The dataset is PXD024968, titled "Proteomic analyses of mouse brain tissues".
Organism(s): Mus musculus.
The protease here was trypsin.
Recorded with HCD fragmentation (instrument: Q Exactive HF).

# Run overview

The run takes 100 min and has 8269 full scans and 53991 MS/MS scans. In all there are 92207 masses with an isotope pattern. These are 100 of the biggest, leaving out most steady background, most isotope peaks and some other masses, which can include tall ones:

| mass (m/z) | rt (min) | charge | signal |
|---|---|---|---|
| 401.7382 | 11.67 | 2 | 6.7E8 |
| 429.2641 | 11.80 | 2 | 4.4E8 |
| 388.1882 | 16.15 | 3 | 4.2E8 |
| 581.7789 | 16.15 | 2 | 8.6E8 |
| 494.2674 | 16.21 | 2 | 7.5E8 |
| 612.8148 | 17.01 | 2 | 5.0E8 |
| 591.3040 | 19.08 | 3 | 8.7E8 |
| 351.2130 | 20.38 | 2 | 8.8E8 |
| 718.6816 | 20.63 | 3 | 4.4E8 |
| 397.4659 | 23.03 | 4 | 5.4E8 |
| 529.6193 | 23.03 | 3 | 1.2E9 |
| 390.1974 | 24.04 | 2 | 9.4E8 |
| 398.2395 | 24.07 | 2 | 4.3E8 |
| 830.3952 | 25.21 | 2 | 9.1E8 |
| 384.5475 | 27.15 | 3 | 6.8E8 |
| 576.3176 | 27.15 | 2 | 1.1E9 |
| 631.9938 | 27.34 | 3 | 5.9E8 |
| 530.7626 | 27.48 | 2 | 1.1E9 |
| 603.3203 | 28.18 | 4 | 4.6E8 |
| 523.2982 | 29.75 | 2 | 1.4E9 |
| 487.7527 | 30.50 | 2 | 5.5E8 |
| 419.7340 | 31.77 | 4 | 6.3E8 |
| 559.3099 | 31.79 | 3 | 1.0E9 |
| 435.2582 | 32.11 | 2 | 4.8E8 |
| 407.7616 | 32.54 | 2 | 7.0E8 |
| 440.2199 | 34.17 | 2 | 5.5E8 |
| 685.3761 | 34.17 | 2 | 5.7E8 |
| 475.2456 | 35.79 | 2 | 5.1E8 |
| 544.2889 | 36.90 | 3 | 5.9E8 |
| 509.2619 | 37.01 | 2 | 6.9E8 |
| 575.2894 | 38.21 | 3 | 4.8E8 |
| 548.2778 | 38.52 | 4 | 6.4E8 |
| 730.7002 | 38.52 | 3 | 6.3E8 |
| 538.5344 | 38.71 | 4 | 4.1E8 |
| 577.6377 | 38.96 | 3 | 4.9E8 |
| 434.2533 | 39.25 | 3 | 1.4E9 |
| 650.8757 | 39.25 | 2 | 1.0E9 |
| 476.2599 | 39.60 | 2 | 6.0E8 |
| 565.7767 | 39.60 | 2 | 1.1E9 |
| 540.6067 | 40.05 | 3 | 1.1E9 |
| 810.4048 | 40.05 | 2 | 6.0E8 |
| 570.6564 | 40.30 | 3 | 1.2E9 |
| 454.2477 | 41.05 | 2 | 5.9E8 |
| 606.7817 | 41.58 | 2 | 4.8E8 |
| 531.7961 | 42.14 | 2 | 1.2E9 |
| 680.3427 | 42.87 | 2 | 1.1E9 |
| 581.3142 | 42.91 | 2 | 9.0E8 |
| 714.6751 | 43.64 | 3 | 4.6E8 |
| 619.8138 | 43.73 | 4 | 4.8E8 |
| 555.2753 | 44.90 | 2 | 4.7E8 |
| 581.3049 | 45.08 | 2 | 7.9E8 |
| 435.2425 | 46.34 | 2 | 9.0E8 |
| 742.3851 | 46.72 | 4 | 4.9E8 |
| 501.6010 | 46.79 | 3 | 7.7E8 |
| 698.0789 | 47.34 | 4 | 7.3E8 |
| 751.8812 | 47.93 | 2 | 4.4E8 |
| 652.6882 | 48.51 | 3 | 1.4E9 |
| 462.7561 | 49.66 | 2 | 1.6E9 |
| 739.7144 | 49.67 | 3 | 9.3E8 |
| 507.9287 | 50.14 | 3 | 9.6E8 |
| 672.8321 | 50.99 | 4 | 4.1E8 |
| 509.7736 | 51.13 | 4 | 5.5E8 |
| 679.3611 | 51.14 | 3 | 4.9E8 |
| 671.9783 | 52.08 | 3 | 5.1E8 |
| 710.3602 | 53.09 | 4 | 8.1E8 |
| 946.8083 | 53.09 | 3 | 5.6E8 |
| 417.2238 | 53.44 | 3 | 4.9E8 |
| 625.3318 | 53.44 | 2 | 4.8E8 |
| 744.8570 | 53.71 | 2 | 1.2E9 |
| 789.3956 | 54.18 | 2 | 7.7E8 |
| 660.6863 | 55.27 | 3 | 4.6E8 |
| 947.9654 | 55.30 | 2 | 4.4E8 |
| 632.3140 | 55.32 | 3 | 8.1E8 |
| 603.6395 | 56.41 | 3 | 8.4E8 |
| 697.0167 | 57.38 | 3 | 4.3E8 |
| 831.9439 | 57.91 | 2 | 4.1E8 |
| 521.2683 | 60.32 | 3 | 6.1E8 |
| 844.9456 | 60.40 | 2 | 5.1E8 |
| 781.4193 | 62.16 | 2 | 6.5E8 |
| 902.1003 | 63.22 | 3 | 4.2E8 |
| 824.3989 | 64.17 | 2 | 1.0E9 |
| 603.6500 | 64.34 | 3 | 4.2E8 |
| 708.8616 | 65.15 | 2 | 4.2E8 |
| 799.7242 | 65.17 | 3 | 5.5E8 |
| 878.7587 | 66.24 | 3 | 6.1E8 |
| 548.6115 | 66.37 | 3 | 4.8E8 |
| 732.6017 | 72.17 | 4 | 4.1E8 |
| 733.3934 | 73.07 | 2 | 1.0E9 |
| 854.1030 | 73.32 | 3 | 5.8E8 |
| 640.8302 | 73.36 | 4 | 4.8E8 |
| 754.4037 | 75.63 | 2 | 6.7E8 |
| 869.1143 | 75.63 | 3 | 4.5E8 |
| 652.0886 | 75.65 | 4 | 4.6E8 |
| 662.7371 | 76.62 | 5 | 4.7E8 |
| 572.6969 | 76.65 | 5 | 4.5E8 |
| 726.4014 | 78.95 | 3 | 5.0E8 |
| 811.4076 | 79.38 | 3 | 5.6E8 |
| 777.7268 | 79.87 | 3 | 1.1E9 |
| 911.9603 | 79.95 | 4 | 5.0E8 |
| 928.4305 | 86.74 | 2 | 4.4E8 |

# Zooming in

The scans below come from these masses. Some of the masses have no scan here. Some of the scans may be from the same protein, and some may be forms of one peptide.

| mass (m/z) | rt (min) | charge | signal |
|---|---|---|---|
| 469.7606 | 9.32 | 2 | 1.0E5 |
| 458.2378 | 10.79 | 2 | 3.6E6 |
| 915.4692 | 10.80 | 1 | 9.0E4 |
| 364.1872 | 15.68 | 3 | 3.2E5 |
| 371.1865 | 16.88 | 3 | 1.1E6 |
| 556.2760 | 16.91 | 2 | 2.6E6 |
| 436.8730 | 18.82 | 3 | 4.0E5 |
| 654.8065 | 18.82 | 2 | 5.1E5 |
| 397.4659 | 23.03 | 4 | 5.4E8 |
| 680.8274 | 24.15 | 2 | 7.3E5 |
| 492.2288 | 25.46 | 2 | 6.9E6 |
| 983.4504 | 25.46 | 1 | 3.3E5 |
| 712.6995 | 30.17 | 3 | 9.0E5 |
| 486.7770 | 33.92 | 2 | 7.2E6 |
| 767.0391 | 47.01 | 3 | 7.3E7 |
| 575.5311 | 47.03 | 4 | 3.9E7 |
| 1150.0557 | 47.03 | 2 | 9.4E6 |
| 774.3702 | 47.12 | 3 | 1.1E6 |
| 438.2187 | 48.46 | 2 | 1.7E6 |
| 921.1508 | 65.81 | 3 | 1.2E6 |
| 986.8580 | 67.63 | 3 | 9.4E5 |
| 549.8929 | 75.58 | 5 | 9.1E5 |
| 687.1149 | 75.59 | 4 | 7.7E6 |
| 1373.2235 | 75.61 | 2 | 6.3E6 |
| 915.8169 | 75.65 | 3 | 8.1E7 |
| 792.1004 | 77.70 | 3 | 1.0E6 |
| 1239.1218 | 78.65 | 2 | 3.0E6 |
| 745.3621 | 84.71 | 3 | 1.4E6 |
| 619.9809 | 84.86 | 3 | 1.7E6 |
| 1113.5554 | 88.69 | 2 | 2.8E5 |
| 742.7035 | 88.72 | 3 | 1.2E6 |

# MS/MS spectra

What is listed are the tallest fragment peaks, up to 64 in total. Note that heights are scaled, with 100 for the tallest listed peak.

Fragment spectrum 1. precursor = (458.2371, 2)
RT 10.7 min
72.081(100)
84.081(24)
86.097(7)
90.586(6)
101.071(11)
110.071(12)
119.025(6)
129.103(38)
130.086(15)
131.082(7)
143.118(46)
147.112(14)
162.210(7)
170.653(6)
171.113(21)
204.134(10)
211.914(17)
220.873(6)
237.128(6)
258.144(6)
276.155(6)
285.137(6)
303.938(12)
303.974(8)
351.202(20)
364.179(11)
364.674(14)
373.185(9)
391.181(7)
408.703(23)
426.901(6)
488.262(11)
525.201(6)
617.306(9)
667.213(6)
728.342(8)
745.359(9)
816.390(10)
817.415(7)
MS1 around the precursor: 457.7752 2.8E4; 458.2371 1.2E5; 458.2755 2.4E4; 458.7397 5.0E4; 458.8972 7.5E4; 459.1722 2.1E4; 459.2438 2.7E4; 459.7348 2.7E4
Rank 1: VAQEHFGK
Estimated confidence: near certain, 99%
Peak assignments: 147.112 y1, 204.134 y2, 351.202 y3, 488.262 y4, 617.306 y5, 745.359 y6, 373.185 y6 2+, 408.703 y7 2+, 171.113 b2, 129.103 y1-H2O, 130.086 y1-NH3, 728.342 y6-NH3, 364.179 y6-H2O 2+, 364.674 y6-NH3 2+, 143.118 a2, 285.137 internal-HF, 72.081 immonium V, 84.081 immonium K-NH3, 101.071 immonium Q, 110.071 immonium H

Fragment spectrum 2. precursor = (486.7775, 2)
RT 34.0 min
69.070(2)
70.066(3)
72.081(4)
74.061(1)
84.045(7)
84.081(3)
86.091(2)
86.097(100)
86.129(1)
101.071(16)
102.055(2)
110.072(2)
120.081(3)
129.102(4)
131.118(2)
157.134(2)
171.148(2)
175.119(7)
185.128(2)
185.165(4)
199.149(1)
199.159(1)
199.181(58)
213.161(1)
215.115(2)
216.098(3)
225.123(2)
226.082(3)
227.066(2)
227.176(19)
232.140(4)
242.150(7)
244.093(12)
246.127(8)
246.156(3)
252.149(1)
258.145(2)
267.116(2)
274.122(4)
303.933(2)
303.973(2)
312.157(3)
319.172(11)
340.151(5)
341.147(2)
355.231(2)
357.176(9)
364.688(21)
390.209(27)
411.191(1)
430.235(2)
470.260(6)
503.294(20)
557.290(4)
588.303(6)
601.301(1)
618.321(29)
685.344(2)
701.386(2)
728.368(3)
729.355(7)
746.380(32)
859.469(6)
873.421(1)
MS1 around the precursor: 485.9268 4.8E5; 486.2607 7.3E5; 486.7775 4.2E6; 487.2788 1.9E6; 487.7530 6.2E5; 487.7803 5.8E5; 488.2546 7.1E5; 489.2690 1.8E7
Rank 1: ILQDIASGR
Estimated confidence: near certain, 99%
Peak assignments: 175.119 y1, 232.140 y2, 319.172 y3, 390.209 y4, 503.294 y5, 252.149 y5 2+, 618.321 y6, 746.380 y7, 859.469 y8, 430.235 y8 2+, 227.176 b2, 355.231 b3, 470.260 b4, 215.115 y2-NH3, 728.368 y7-H2O, 729.355 y7-NH3, 364.688 y7-H2O 2+, 199.181 a2, 157.134 internal-IA-CO, 185.128 internal-IA, 216.098 internal-ASG, 242.150 internal-LQ, 244.093 internal-QD, 357.176 internal-LQD, 84.045 immonium Q-NH3, 86.097 immonium L/I, 101.071 immonium Q

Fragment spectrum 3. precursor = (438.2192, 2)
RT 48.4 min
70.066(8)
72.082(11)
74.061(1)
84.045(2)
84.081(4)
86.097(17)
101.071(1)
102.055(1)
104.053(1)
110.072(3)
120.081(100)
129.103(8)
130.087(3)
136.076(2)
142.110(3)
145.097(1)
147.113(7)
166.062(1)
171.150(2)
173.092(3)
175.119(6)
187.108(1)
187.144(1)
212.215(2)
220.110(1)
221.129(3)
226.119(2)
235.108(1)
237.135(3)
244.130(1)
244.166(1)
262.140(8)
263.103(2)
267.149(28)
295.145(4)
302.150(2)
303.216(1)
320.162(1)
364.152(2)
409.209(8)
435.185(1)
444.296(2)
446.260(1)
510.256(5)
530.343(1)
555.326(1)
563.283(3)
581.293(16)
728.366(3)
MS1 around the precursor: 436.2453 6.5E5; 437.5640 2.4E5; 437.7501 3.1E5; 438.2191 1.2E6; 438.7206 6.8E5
Rank 1: FFATFDK
Estimated confidence: near certain, 99%
Peak assignments: 147.113 y1, 262.140 y2, 409.209 y3, 510.256 y4, 581.293 y5, 728.366 y6, 295.145 b2, 129.103 y1-H2O, 130.087 y1-NH3, 244.130 y2-H2O, 563.283 y5-H2O, 267.149 a2, 145.097 internal-AT-CO, 173.092 internal-AT, 235.108 internal-FD-CO, 263.103 internal-FD, 302.150 internal-FAT-H2O, 320.162 internal-FAT, 364.152 internal-TFD, 435.185 internal-ATFD, 74.061 immonium T, 84.081 immonium K-NH3, 120.081 immonium F

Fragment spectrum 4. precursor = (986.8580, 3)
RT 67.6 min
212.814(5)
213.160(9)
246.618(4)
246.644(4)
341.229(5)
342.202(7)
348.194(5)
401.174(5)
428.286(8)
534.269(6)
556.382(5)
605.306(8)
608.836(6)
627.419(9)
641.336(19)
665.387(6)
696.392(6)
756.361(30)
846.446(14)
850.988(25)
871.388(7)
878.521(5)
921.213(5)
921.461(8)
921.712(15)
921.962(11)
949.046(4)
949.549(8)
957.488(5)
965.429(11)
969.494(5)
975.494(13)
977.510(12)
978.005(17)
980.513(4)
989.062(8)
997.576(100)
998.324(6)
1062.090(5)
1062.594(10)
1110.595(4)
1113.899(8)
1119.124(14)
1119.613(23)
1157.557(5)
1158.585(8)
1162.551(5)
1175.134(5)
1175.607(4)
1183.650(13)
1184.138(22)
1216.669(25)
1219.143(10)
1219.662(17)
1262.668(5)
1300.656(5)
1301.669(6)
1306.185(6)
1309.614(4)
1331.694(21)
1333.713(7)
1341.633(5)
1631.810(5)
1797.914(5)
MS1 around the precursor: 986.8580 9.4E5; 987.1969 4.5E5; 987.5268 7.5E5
Rank 1: SLFSSAENEPPVPLVGNWRPPQPVKGR
Estimated confidence: very likely, 90%
Peak assignments: 878.521 y8, 696.392 y12 2+, 850.988 y15 2+, 949.046 y17 2+, 997.576 y18 2+, 1062.090 y19 2+, 1119.124 y20 2+, 1183.650 y21 2+, 1219.143 y22 2+, 1262.668 y23 2+, 1306.185 y24 2+, 348.194 b3, 965.429 b9, 989.062 y18-NH3 2+, 1110.595 y20-NH3 2+, 1175.134 y21-NH3 2+, 949.549 y17 2+ M+1, 1062.594 y19 2+ M+1

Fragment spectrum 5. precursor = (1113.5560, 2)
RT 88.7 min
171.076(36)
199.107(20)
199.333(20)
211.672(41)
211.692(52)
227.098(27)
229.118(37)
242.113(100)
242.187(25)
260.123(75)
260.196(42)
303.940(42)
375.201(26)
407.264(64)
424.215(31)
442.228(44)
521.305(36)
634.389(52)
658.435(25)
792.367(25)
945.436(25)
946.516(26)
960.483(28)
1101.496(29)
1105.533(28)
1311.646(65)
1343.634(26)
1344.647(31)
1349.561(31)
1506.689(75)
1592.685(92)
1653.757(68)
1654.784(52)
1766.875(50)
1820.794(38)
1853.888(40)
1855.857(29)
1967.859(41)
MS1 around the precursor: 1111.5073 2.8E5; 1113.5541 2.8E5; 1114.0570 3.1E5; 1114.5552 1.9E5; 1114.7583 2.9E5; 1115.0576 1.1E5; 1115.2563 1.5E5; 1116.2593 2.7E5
Rank 1: STAISLFYELSENDLNFIK and a sodium ion in place of a proton (+21.982 Da), position not fixed by the fragments
Estimated confidence: very likely, 90%
Peak assignments: 260.196 y2, 407.264 y3, 521.305 y4, 634.389 y5, 1343.634 y11, 1506.689 y12, 1653.757 y13, 1766.875 y14, 1853.888 y15, 260.123 b3, 1592.685 b14, 242.187 y2-H2O, 171.076 b2-H2O, 242.113 b3-H2O, 442.228 b5-H2O, 229.118 internal-DL, 375.201 internal-LNF, 1344.647 y11 M+1

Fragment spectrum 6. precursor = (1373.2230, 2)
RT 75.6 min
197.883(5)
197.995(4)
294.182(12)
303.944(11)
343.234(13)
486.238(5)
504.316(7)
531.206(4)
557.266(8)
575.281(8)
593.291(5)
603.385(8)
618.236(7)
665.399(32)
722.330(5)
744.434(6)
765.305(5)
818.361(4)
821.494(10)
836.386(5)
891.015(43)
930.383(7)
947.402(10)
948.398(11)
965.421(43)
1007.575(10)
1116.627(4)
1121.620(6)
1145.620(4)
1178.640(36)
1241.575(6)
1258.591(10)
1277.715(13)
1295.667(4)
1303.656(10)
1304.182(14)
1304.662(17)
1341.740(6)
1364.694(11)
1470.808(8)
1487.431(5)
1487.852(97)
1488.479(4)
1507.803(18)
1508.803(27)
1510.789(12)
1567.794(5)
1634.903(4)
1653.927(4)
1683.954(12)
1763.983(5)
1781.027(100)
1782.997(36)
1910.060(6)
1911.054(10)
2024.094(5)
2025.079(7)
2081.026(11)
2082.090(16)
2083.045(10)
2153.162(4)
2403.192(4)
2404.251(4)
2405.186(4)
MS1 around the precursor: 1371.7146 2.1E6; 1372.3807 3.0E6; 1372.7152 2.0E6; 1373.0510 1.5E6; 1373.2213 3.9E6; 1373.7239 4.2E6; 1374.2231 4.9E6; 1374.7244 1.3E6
Compared with scan 4, this peptide measures about 213.12 Da lighter. The peaks in common include that scan's b9. Shifted by that mass, divided by the ion's charge: that scan's y8 to 665.399 (y6 here), y15 2+ to 744.434 (y13 2+ here), y18 2+ to 891.015 (y16 2+ here).
Rank 1: SLFSSAENEPPVPLVGNWRPPQPVK
Estimated confidence: near certain, 99%
Peak assignments: 343.234 y3, 665.399 y6, 821.494 y7, 1007.575 y8, 1121.620 y9, 1178.640 y10, 1277.715 y11, 1487.852 y13, 744.434 y13 2+, 1683.954 y15, 1781.027 y16, 891.015 y16 2+, 1910.060 y17, 2024.094 y18, 2153.162 y19, 593.291 b6, 722.330 b7, 836.386 b8, 965.421 b9, 1258.591 b12, 1567.794 b15, 2081.026 b19, 2403.192 b22, 1470.808 y13-NH3, 1763.983 y16-NH3, 575.281 b6-H2O, 818.361 b8-H2O, 947.402 b9-H2O, 948.398 b9-NH3, 1241.575 b12-NH3, 1364.694 precursor-NH3 2+, 294.182 internal-PPV, 504.316 internal-PPVPL, 603.385 internal-PPVPLV, 1911.054 y17 M+1

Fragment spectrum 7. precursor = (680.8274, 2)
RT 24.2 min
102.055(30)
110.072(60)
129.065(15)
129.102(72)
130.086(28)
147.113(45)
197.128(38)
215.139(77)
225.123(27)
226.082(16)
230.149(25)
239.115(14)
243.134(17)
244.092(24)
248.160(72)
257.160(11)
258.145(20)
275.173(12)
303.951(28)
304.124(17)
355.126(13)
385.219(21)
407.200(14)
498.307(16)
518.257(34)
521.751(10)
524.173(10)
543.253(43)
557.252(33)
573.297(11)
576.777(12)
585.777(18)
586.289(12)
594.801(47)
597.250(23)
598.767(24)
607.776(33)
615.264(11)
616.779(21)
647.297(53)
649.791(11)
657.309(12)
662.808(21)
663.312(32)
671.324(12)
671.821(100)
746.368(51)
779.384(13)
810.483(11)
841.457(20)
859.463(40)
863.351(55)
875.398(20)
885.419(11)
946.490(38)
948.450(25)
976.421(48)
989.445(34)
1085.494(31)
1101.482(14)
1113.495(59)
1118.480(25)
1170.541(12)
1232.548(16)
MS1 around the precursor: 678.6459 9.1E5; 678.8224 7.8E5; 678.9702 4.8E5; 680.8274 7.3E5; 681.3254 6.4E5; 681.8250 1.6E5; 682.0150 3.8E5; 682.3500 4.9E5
Rank 1: GDNQSPIELHTK, carrying a sodium ion in place of a proton (+21.982 Da) at an undetermined site
Estimated confidence: very likely, 90%
Peak assignments: 147.113 y1, 248.160 y2, 385.219 y3, 498.307 y4, 859.463 y7, 946.490 y8, 594.801 y10 2+, 863.351 b8, 976.421 b9, 1113.495 b10, 557.252 b10 2+, 607.776 b11 2+, 129.102 y1-H2O, 130.086 y1-NH3, 230.149 y2-H2O, 841.457 y7-H2O, 586.289 y10-NH3 2+, 598.767 b11-H2O 2+, 1085.494 a10, 671.821 precursor-H2O 2+, 239.115 internal-HT, 110.072 immonium H

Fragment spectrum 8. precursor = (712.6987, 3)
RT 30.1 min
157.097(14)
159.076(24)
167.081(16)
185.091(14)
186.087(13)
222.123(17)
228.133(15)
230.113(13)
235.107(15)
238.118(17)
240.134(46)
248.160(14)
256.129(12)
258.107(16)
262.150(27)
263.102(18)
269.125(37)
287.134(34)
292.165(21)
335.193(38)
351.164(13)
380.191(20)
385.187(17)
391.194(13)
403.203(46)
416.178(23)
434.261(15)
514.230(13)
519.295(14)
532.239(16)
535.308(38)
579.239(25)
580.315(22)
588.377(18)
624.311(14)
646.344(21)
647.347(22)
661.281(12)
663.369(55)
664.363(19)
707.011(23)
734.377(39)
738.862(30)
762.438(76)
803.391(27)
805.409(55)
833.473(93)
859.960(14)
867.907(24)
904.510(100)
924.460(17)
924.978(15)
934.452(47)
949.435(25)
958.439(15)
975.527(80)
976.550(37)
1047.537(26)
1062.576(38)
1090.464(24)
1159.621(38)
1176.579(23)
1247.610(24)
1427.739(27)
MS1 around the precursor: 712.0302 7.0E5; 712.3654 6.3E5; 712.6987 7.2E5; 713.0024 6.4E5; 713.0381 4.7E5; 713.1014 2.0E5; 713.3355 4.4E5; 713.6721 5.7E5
Rank 1: DFASC[+57.0215]HLAQAPNHVVVSRK
Estimated confidence: toss-up, 60%
Peak assignments: 588.377 y5, 263.102 b2, 416.178 b7 2+, 235.107 a2, 707.011 precursor-NH3 3+

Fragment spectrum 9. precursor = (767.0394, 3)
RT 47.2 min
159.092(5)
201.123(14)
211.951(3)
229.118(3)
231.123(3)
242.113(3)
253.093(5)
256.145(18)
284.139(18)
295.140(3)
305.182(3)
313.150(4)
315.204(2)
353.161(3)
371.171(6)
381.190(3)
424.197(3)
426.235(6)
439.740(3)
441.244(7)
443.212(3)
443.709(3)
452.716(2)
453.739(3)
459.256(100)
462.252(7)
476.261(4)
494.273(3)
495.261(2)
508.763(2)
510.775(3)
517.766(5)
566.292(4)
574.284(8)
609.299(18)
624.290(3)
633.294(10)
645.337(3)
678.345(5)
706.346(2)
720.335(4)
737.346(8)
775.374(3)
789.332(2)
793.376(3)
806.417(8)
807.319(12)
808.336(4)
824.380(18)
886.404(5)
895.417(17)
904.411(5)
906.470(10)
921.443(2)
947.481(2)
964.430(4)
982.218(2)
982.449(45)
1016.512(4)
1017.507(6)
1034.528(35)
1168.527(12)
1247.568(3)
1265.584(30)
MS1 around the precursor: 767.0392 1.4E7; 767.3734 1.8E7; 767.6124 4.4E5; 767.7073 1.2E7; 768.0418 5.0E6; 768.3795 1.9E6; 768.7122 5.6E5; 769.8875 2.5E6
Rank 1: DIKHDPSLQPWSASYDPGSAK
Estimated confidence: near certain, 99%
Peak assignments: 305.182 y3, 459.256 y5, 574.284 y6, 737.346 y7, 824.380 y8, 895.417 y9, 982.449 y10, 1168.527 y11, 1265.584 y12, 633.294 y12 2+, 229.118 b2, 494.273 b4, 609.299 b5, 706.346 b6, 906.470 b8, 453.739 b8 2+, 1034.528 b9, 517.766 b9 2+, 566.292 b10 2+, 441.244 y5-H2O, 964.430 y10-H2O, 1247.568 y12-H2O, 624.290 y12-H2O 2+, 476.261 b4-H2O, 775.374 b7-H2O, 1016.512 b9-H2O, 1017.507 b9-NH3, 508.763 b9-H2O 2+, 201.123 a2, 242.113 internal-PGS, 253.093 internal-HD, 256.145 internal-PW-CO, 284.139 internal-PW, 313.150 internal-PGSA, 353.161 internal-PWS-H2O, 371.171 internal-PWS, 381.190 internal-KHD, 426.235 internal-PSLQ, 159.092 immonium W

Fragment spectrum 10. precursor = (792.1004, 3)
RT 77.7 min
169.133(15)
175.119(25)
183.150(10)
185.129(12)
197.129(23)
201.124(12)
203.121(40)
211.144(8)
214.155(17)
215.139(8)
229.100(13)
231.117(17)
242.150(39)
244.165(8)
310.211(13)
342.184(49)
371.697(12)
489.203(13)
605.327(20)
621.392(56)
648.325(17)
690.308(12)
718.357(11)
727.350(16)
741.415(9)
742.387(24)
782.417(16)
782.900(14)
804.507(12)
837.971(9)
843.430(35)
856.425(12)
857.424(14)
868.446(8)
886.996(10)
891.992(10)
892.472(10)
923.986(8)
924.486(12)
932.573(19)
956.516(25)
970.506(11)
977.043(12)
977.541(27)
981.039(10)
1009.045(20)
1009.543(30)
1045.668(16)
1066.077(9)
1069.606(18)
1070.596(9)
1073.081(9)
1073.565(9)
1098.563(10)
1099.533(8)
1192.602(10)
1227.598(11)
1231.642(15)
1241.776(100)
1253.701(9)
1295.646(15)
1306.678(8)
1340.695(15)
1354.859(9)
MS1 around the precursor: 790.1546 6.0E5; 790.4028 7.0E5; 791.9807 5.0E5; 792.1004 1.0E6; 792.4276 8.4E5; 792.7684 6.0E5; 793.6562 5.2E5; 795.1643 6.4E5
Rank 1: MVEEIVKYEALLLTHETSIR
Estimated confidence: very likely, 90%
Peak assignments: 175.119 y1, 605.327 y5, 742.387 y6, 371.697 y6 2+, 843.430 y7, 956.516 y8, 1069.606 y9, 886.996 y15 2+, 231.117 b2, 489.203 b4, 1192.602 b10, 203.121 a2

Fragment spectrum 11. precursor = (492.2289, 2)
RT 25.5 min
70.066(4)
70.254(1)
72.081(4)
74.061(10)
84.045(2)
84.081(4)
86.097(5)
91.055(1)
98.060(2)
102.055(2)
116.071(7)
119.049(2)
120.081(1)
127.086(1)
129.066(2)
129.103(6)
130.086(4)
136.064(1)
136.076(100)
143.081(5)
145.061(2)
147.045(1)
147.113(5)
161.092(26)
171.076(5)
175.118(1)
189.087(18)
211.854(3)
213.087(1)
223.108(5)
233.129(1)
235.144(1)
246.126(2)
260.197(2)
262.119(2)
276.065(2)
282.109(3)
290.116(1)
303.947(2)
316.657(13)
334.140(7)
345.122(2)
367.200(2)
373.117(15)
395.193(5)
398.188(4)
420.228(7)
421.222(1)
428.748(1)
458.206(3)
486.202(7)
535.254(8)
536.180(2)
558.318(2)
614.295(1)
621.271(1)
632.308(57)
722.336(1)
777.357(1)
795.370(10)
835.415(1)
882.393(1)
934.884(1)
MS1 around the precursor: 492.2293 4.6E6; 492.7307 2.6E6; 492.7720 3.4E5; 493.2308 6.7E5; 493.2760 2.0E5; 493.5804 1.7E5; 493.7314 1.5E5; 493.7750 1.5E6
Rank 1: TSYPDC[+57.0215]IK
Estimated confidence: near certain, 99%
Peak assignments: 147.113 y1, 260.197 y2, 420.228 y3, 535.254 y4, 632.308 y5, 316.657 y5 2+, 795.370 y6, 398.188 y6 2+, 189.087 b2, 129.103 y1-H2O, 130.086 y1-NH3, 614.295 y5-H2O, 777.357 y6-H2O, 171.076 b2-H2O, 334.140 b3-H2O, 74.061 a1, 161.092 a2, 213.087 internal-PD, 276.065 internal-DC[+57.0215], 373.117 internal-PDC[+57.0215], 486.202 internal-PDC[+57.0215]I, 536.180 internal-YPDC[+57.0215], 70.066 immonium P, 84.081 immonium K-NH3, 86.097 immonium L/I, 136.076 immonium Y

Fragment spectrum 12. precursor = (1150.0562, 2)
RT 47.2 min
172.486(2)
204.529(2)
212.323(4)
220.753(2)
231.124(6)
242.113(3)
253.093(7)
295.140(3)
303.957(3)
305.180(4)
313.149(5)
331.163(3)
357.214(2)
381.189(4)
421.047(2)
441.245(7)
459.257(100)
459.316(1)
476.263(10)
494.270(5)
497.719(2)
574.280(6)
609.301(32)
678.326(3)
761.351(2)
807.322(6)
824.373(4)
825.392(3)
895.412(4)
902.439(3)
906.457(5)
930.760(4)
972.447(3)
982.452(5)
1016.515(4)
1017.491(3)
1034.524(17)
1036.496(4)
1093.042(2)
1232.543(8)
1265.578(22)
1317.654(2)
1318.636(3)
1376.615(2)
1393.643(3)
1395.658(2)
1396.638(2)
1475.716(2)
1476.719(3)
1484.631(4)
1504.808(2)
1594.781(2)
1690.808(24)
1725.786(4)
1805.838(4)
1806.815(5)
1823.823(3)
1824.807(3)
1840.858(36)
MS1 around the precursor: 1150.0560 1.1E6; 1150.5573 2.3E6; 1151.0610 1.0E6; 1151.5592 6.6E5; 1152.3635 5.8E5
Same neutral mass as scan 9, in a different charge state and at about the same time. Shared peaks include that scan's b9, y3, y5, y6, y8, y9, y10 and y12.
Rank 1: DIKHDPSLQPWSASYDPGSAK
Estimated confidence: near certain, 99%
Peak assignments: 305.180 y3, 459.257 y5, 574.280 y6, 824.373 y8, 895.412 y9, 982.452 y10, 1265.578 y12, 1393.643 y13, 1690.808 y16, 1805.838 y17, 357.214 b3, 494.270 b4, 609.301 b5, 906.457 b8, 1034.524 b9, 1317.654 b11, 1475.716 b13, 1840.858 b16, 441.245 y5-H2O, 1376.615 y13-NH3, 476.263 b4-H2O, 1016.515 b9-H2O, 1017.491 b9-NH3, 1823.823 b16-NH3, 242.113 internal-PGS, 253.093 internal-HD, 313.149 internal-PGSA, 381.189 internal-KHD, 1476.719 b13 M+1

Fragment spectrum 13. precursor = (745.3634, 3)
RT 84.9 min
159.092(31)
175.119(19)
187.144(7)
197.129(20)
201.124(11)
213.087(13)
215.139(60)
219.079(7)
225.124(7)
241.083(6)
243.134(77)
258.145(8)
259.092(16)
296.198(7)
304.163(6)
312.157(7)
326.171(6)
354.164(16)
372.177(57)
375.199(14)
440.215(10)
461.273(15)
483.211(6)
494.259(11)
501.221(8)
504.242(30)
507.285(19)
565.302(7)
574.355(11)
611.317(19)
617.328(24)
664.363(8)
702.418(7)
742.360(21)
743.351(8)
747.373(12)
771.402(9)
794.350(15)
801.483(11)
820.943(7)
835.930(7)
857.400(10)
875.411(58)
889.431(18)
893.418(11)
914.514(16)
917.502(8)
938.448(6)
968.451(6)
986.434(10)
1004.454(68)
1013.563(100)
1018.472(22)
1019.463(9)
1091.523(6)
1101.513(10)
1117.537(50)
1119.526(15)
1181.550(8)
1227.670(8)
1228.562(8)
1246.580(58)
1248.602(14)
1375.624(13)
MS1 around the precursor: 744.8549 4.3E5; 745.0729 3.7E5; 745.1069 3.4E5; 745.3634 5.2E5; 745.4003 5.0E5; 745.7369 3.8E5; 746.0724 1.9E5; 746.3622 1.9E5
Rank 1: FETWEDDLNGIHIVAFAEK
Estimated confidence: likely, 80%
Peak assignments: 494.259 y4, 565.302 y5, 664.363 y6, 914.514 y8, 771.402 y14 2+, 835.930 y15 2+, 258.145 y2-H2O, 159.092 immonium W

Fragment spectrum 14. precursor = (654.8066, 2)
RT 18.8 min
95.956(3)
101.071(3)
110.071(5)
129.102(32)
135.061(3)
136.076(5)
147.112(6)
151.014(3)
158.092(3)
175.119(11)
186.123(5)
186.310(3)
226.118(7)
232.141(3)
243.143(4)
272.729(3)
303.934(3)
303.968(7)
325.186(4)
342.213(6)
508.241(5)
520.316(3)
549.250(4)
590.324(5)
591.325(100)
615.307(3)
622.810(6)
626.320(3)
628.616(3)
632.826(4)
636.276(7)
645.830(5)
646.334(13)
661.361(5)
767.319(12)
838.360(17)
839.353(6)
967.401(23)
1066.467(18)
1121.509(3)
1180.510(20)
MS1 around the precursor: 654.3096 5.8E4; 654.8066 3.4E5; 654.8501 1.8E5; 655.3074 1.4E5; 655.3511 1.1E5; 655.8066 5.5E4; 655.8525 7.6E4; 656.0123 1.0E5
Rank 1: KNVEAMSGMEGR
Estimated confidence: near certain, 99%
Peak assignments: 175.119 y1, 232.141 y2, 549.250 y5, 636.276 y6, 767.319 y7, 838.360 y8, 967.401 y9, 1066.467 y10, 1180.510 y11, 243.143 b2, 342.213 b3, 158.092 y1-NH3, 226.118 b2-NH3, 325.186 b3-NH3

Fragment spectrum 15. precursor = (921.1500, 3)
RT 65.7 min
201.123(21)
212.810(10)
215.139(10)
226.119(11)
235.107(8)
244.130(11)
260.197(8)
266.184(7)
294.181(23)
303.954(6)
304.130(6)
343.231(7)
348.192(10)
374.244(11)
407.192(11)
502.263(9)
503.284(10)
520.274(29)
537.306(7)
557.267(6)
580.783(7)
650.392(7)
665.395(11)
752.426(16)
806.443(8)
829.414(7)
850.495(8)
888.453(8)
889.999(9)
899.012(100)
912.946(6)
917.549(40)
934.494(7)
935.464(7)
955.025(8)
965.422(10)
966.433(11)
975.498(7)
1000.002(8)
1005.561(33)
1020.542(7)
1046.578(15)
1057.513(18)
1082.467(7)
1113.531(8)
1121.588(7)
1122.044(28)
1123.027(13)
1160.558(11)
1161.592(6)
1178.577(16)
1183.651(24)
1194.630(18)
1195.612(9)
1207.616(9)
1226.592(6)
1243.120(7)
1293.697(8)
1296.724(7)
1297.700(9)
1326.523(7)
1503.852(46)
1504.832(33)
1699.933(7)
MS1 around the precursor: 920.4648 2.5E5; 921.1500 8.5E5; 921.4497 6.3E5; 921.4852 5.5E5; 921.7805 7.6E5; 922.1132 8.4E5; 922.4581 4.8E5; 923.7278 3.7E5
Rank 1: SLFSSAENEPPVPLVGNW[+15.9949]RPPQPVK
Estimated confidence: long shot, 35%
Peak assignments: 343.231 y3, 665.395 y6, 1194.630 y10, 1293.697 y11, 1503.852 y13, 752.426 y13 2+, 1699.933 y15, 850.495 y15 2+, 899.012 y16 2+, 1020.542 y18 2+, 1207.616 y22 2+, 201.123 b2, 348.192 b3, 965.422 b9, 955.025 y17-NH3 2+, 294.181 internal-PPV, 966.433 b9 M+1

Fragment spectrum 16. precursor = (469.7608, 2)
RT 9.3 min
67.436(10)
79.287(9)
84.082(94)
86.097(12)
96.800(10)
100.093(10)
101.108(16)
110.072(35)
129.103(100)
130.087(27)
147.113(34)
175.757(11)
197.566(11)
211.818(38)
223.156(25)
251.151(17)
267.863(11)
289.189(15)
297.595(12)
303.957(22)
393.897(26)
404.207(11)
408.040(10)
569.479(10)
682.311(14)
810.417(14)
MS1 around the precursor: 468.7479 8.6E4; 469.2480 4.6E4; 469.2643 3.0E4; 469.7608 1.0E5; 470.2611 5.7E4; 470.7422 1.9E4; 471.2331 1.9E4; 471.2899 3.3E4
Rank 1: KKMFDAAK
Estimated confidence: near certain, 99%
Peak assignments: 147.113 y1, 289.189 y3, 404.207 y4, 682.311 y6, 810.417 y7, 129.103 y1-H2O, 130.087 y1-NH3, 101.108 a1, 84.082 immonium K-NH3

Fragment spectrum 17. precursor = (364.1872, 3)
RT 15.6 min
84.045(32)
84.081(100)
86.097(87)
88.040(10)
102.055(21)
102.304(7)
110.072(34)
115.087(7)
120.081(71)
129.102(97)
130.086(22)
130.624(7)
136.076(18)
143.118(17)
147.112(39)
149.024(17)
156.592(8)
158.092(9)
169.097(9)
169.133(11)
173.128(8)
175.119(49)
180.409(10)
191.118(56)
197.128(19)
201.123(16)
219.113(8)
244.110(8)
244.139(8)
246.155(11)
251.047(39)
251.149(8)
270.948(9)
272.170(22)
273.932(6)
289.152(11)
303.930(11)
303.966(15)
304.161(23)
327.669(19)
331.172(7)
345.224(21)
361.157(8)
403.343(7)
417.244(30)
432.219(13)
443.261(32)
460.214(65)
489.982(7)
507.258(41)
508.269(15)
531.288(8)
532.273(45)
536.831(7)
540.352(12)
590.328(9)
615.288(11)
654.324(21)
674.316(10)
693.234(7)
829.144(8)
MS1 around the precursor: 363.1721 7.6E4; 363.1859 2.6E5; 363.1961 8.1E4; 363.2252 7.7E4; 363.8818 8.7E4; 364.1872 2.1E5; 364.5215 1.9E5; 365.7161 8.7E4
Rank 1: SRSEVDLER
Estimated confidence: near certain, 99%
Peak assignments: 175.119 y1, 304.161 y2, 417.244 y3, 532.273 y4, 244.139 b2, 331.172 b3, 460.214 b4, 674.316 b6, 158.092 y1-NH3, 432.219 a4, 84.045 immonium E-H2O, 86.097 immonium L/I, 88.040 immonium D, 102.055 immonium E

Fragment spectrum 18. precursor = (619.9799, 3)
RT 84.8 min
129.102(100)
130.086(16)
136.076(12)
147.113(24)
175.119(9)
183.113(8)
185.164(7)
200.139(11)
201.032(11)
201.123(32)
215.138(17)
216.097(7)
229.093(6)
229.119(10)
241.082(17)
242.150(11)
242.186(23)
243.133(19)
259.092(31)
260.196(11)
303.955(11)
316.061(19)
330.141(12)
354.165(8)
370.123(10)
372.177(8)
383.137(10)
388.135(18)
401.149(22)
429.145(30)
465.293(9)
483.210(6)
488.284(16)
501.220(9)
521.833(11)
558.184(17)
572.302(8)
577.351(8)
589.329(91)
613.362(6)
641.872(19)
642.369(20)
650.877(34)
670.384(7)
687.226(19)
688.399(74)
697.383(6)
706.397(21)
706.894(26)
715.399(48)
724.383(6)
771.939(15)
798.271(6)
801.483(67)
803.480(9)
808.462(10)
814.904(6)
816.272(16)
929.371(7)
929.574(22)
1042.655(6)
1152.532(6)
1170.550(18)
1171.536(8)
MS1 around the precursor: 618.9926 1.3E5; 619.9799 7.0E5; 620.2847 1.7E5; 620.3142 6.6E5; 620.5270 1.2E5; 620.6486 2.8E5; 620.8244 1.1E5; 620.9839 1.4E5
Rank 1: C[+39.9949]GDLEEELKIVTNNLK
Estimated confidence: likely, 75%
Peak assignments: 147.113 y1, 260.196 y2, 488.284 y4, 589.329 y5, 688.399 y6, 801.483 y7, 929.574 y8, 465.293 y8 2+, 1042.655 y9, 521.833 y9 2+, 650.877 y11 2+, 715.399 y12 2+, 771.939 y13 2+, 201.032 b2, 316.061 b3, 429.145 b4, 558.184 b5, 687.226 b6, 816.272 b7, 129.102 y1-H2O, 130.086 y1-NH3, 242.186 y2-H2O, 572.302 y5-NH3, 670.384 y6-H2O, 577.351 y10-H2O 2+, 641.872 y11-H2O 2+, 642.369 y11-NH3 2+, 706.397 y12-H2O 2+, 706.894 y12-NH3 2+, 798.271 b7-H2O, 1152.532 b10-H2O, 401.149 a4, 183.113 internal-VT-H2O, 201.123 internal-VT, 215.138 internal-LE-CO, 216.097 internal-TN, 229.093 internal-NN, 229.119 internal-DL, 241.082 internal-EE-H2O, 243.133 internal-LE, 259.092 internal-EE, 330.141 internal-TNN, 354.165 internal-LEE-H2O, 370.123 internal-EEE-H2O, 372.177 internal-LEE, 388.135 internal-EEE, 501.220 internal-LEEE

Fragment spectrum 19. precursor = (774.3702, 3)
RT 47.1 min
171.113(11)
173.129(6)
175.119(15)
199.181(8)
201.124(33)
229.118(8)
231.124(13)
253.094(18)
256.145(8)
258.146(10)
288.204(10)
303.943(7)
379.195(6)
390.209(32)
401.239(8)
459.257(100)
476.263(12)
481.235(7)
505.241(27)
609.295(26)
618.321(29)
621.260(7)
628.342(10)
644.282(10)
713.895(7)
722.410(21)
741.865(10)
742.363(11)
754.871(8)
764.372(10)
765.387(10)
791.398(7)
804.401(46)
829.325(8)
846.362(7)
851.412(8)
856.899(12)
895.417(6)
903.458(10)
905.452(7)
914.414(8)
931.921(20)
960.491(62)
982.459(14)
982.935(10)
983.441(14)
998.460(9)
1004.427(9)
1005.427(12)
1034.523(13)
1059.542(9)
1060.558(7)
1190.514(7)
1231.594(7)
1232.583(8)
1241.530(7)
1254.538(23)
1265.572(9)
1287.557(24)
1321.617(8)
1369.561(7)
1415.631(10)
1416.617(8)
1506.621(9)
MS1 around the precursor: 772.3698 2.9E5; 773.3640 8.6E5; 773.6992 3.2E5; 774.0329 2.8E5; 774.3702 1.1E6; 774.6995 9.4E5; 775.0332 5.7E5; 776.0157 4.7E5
Relative to scan 12, this peptide measures about 21.99 Da heavier. Shared peaks include scan 12's b5, b9 and y5. Shifted by that mass: that scan's y8 to 846.362, y10 to 1004.427, y12 to 1287.557, y13 to 1415.631.
Rank 1: DIKHDPSLQPWSASYDPGSAK with a sodium ion in place of a proton (+21.982 Da); the site is not settled
Estimated confidence: very likely, 90%
Peak assignments: 459.257 y5, 846.362 y8, 1004.427 y10, 1190.514 y11, 1287.557 y12, 644.282 y12 2+, 1415.631 y13, 856.899 y16 2+, 914.414 y17 2+, 982.935 y18 2+, 229.118 b2, 609.295 b5, 1034.523 b9, 931.921 b16 2+, 829.325 y8-NH3, 476.263 b4-H2O, 201.124 a2, 983.441 y18 2+ M+1

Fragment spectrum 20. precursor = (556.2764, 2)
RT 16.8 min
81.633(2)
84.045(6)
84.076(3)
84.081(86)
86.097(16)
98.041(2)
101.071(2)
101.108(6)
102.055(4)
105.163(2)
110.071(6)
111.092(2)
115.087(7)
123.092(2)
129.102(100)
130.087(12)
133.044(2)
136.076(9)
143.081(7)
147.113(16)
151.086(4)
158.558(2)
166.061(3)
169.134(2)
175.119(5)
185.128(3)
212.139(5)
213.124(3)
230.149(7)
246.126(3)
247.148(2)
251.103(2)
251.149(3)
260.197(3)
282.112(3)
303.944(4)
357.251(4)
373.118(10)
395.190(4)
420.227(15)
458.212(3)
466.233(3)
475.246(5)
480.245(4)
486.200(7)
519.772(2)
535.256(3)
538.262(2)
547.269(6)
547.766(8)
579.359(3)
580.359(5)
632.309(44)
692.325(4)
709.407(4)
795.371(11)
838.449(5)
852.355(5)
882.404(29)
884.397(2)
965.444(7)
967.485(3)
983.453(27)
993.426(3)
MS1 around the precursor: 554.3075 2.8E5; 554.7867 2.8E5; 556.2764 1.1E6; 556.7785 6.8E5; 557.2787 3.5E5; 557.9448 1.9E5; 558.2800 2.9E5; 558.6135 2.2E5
Against scan 11, the neutral mass is about 128.09 Da heavier. Shared peaks include that scan's y1, y2, y3, y4, y5 and y6.
Rank 1: KTSYPDC[+57.0215]IK
Estimated confidence: near certain, 99%
Peak assignments: 147.113 y1, 260.197 y2, 420.227 y3, 535.256 y4, 632.309 y5, 795.371 y6, 882.404 y7, 983.453 y8, 230.149 b2, 480.245 b4, 692.325 b6, 852.355 b7, 965.444 b8, 129.102 y1-H2O, 130.087 y1-NH3, 212.139 b2-H2O, 213.124 b2-NH3, 101.108 a1, 547.269 precursor-H2O 2+, 547.766 precursor-NH3 2+, 251.103 internal-SY, 373.118 internal-PDC[+57.0215], 486.200 internal-PDC[+57.0215]I, 84.081 immonium K-NH3, 86.097 immonium L/I, 133.044 immonium C(cam), 136.076 immonium Y

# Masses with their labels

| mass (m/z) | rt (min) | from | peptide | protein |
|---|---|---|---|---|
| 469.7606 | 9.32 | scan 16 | KKMFDAAK | Tnni1 |
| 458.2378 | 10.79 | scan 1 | VAQEHFGK | Tf (or a close relative) |
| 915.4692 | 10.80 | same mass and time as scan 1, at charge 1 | VAQEHFGK | Tf (or a close relative) |
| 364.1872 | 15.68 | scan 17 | SRSEVDLER | Gmpr |
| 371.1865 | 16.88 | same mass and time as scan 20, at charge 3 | KTSYPDC[+57.0215]IK | Tf |
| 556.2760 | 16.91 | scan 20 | KTSYPDC[+57.0215]IK | Tf |
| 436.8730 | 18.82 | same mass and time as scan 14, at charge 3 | KNVEAMSGMEGR | Tnni1 |
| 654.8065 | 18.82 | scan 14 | KNVEAMSGMEGR | Tnni1 |
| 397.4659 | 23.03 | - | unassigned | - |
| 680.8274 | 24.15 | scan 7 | GDNQSPIELHTK, carrying a sodium ion in place of a proton (+21.982 Da) at an undetermined site | Ca3 |
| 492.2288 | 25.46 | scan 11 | TSYPDC[+57.0215]IK | Tf |
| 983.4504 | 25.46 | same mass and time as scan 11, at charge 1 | TSYPDC[+57.0215]IK | Tf |
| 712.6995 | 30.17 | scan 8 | DFASC[+57.0215]HLAQAPNHVVVSRK (uncertain) | Tf, if the peptide is right |
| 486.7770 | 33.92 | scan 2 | ILQDIASGR | Ndufs1 |
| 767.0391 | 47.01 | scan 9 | DIKHDPSLQPWSASYDPGSAK | Ca3 |
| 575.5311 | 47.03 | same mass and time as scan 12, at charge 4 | DIKHDPSLQPWSASYDPGSAK | Ca3 |
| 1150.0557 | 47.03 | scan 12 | DIKHDPSLQPWSASYDPGSAK | Ca3 |
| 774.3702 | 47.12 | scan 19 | DIKHDPSLQPWSASYDPGSAK, carrying a sodium ion in place of a proton (+21.982 Da) at an undetermined site | Ca3 |
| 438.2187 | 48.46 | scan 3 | FFATFDK | Casq2 |
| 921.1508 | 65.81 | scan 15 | SLFSSAENEPPVPLVGNW[+15.9949]RPPQPVK (only a guess) | Ca3, if the peptide is right |
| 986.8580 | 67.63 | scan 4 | SLFSSAENEPPVPLVGNWRPPQPVKGR | Ca3 |
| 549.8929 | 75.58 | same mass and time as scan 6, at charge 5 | SLFSSAENEPPVPLVGNWRPPQPVK | Ca3 |
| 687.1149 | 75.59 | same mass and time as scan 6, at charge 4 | SLFSSAENEPPVPLVGNWRPPQPVK | Ca3 |
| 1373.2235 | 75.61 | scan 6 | SLFSSAENEPPVPLVGNWRPPQPVK | Ca3 |
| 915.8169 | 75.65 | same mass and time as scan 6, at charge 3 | SLFSSAENEPPVPLVGNWRPPQPVK | Ca3 |
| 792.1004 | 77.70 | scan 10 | MVEEIVKYEALLLTHETSIR | Fgg |
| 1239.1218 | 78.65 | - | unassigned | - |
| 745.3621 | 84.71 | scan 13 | FETWEDDLNGIHIVAFAEK (uncertain) | Casq2, if the peptide is right |
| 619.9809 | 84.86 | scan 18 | C[+39.9949]GDLEEELKIVTNNLK (uncertain) | Tpm2, if the peptide is right |
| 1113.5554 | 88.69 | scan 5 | STAISLFYELSENDLNFIK, carrying a sodium ion in place of a proton (+21.982 Da) at an undetermined site | Eef2 |
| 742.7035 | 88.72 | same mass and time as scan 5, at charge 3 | STAISLFYELSENDLNFIK with a sodium ion in place of a proton (+21.982 Da); the site is not settled | Eef2 |

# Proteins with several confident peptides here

- Scans 1, 11 and 20: 3 peptides of Serotransferrin (Tf, Q921I1). These scans cover residues 61-69 and 288-295 of its 697 residues. 1 of the peptides could also come from a close relative. Scan 8 may belong here too.
- Scans 4, 6, 7, 9, 12 and 19: 4 peptides of Carbonic anhydrase 3 (Ca3, P16015). These scans cover residues 25-57 and 227-253 of its 260 residues. Scan 15 may belong here too.
- Scans 14 and 16: 2 peptides of Troponin I, slow skeletal muscle (Tnni1, Q9WUZ5). These scans cover residues 163-182 of its 187 residues.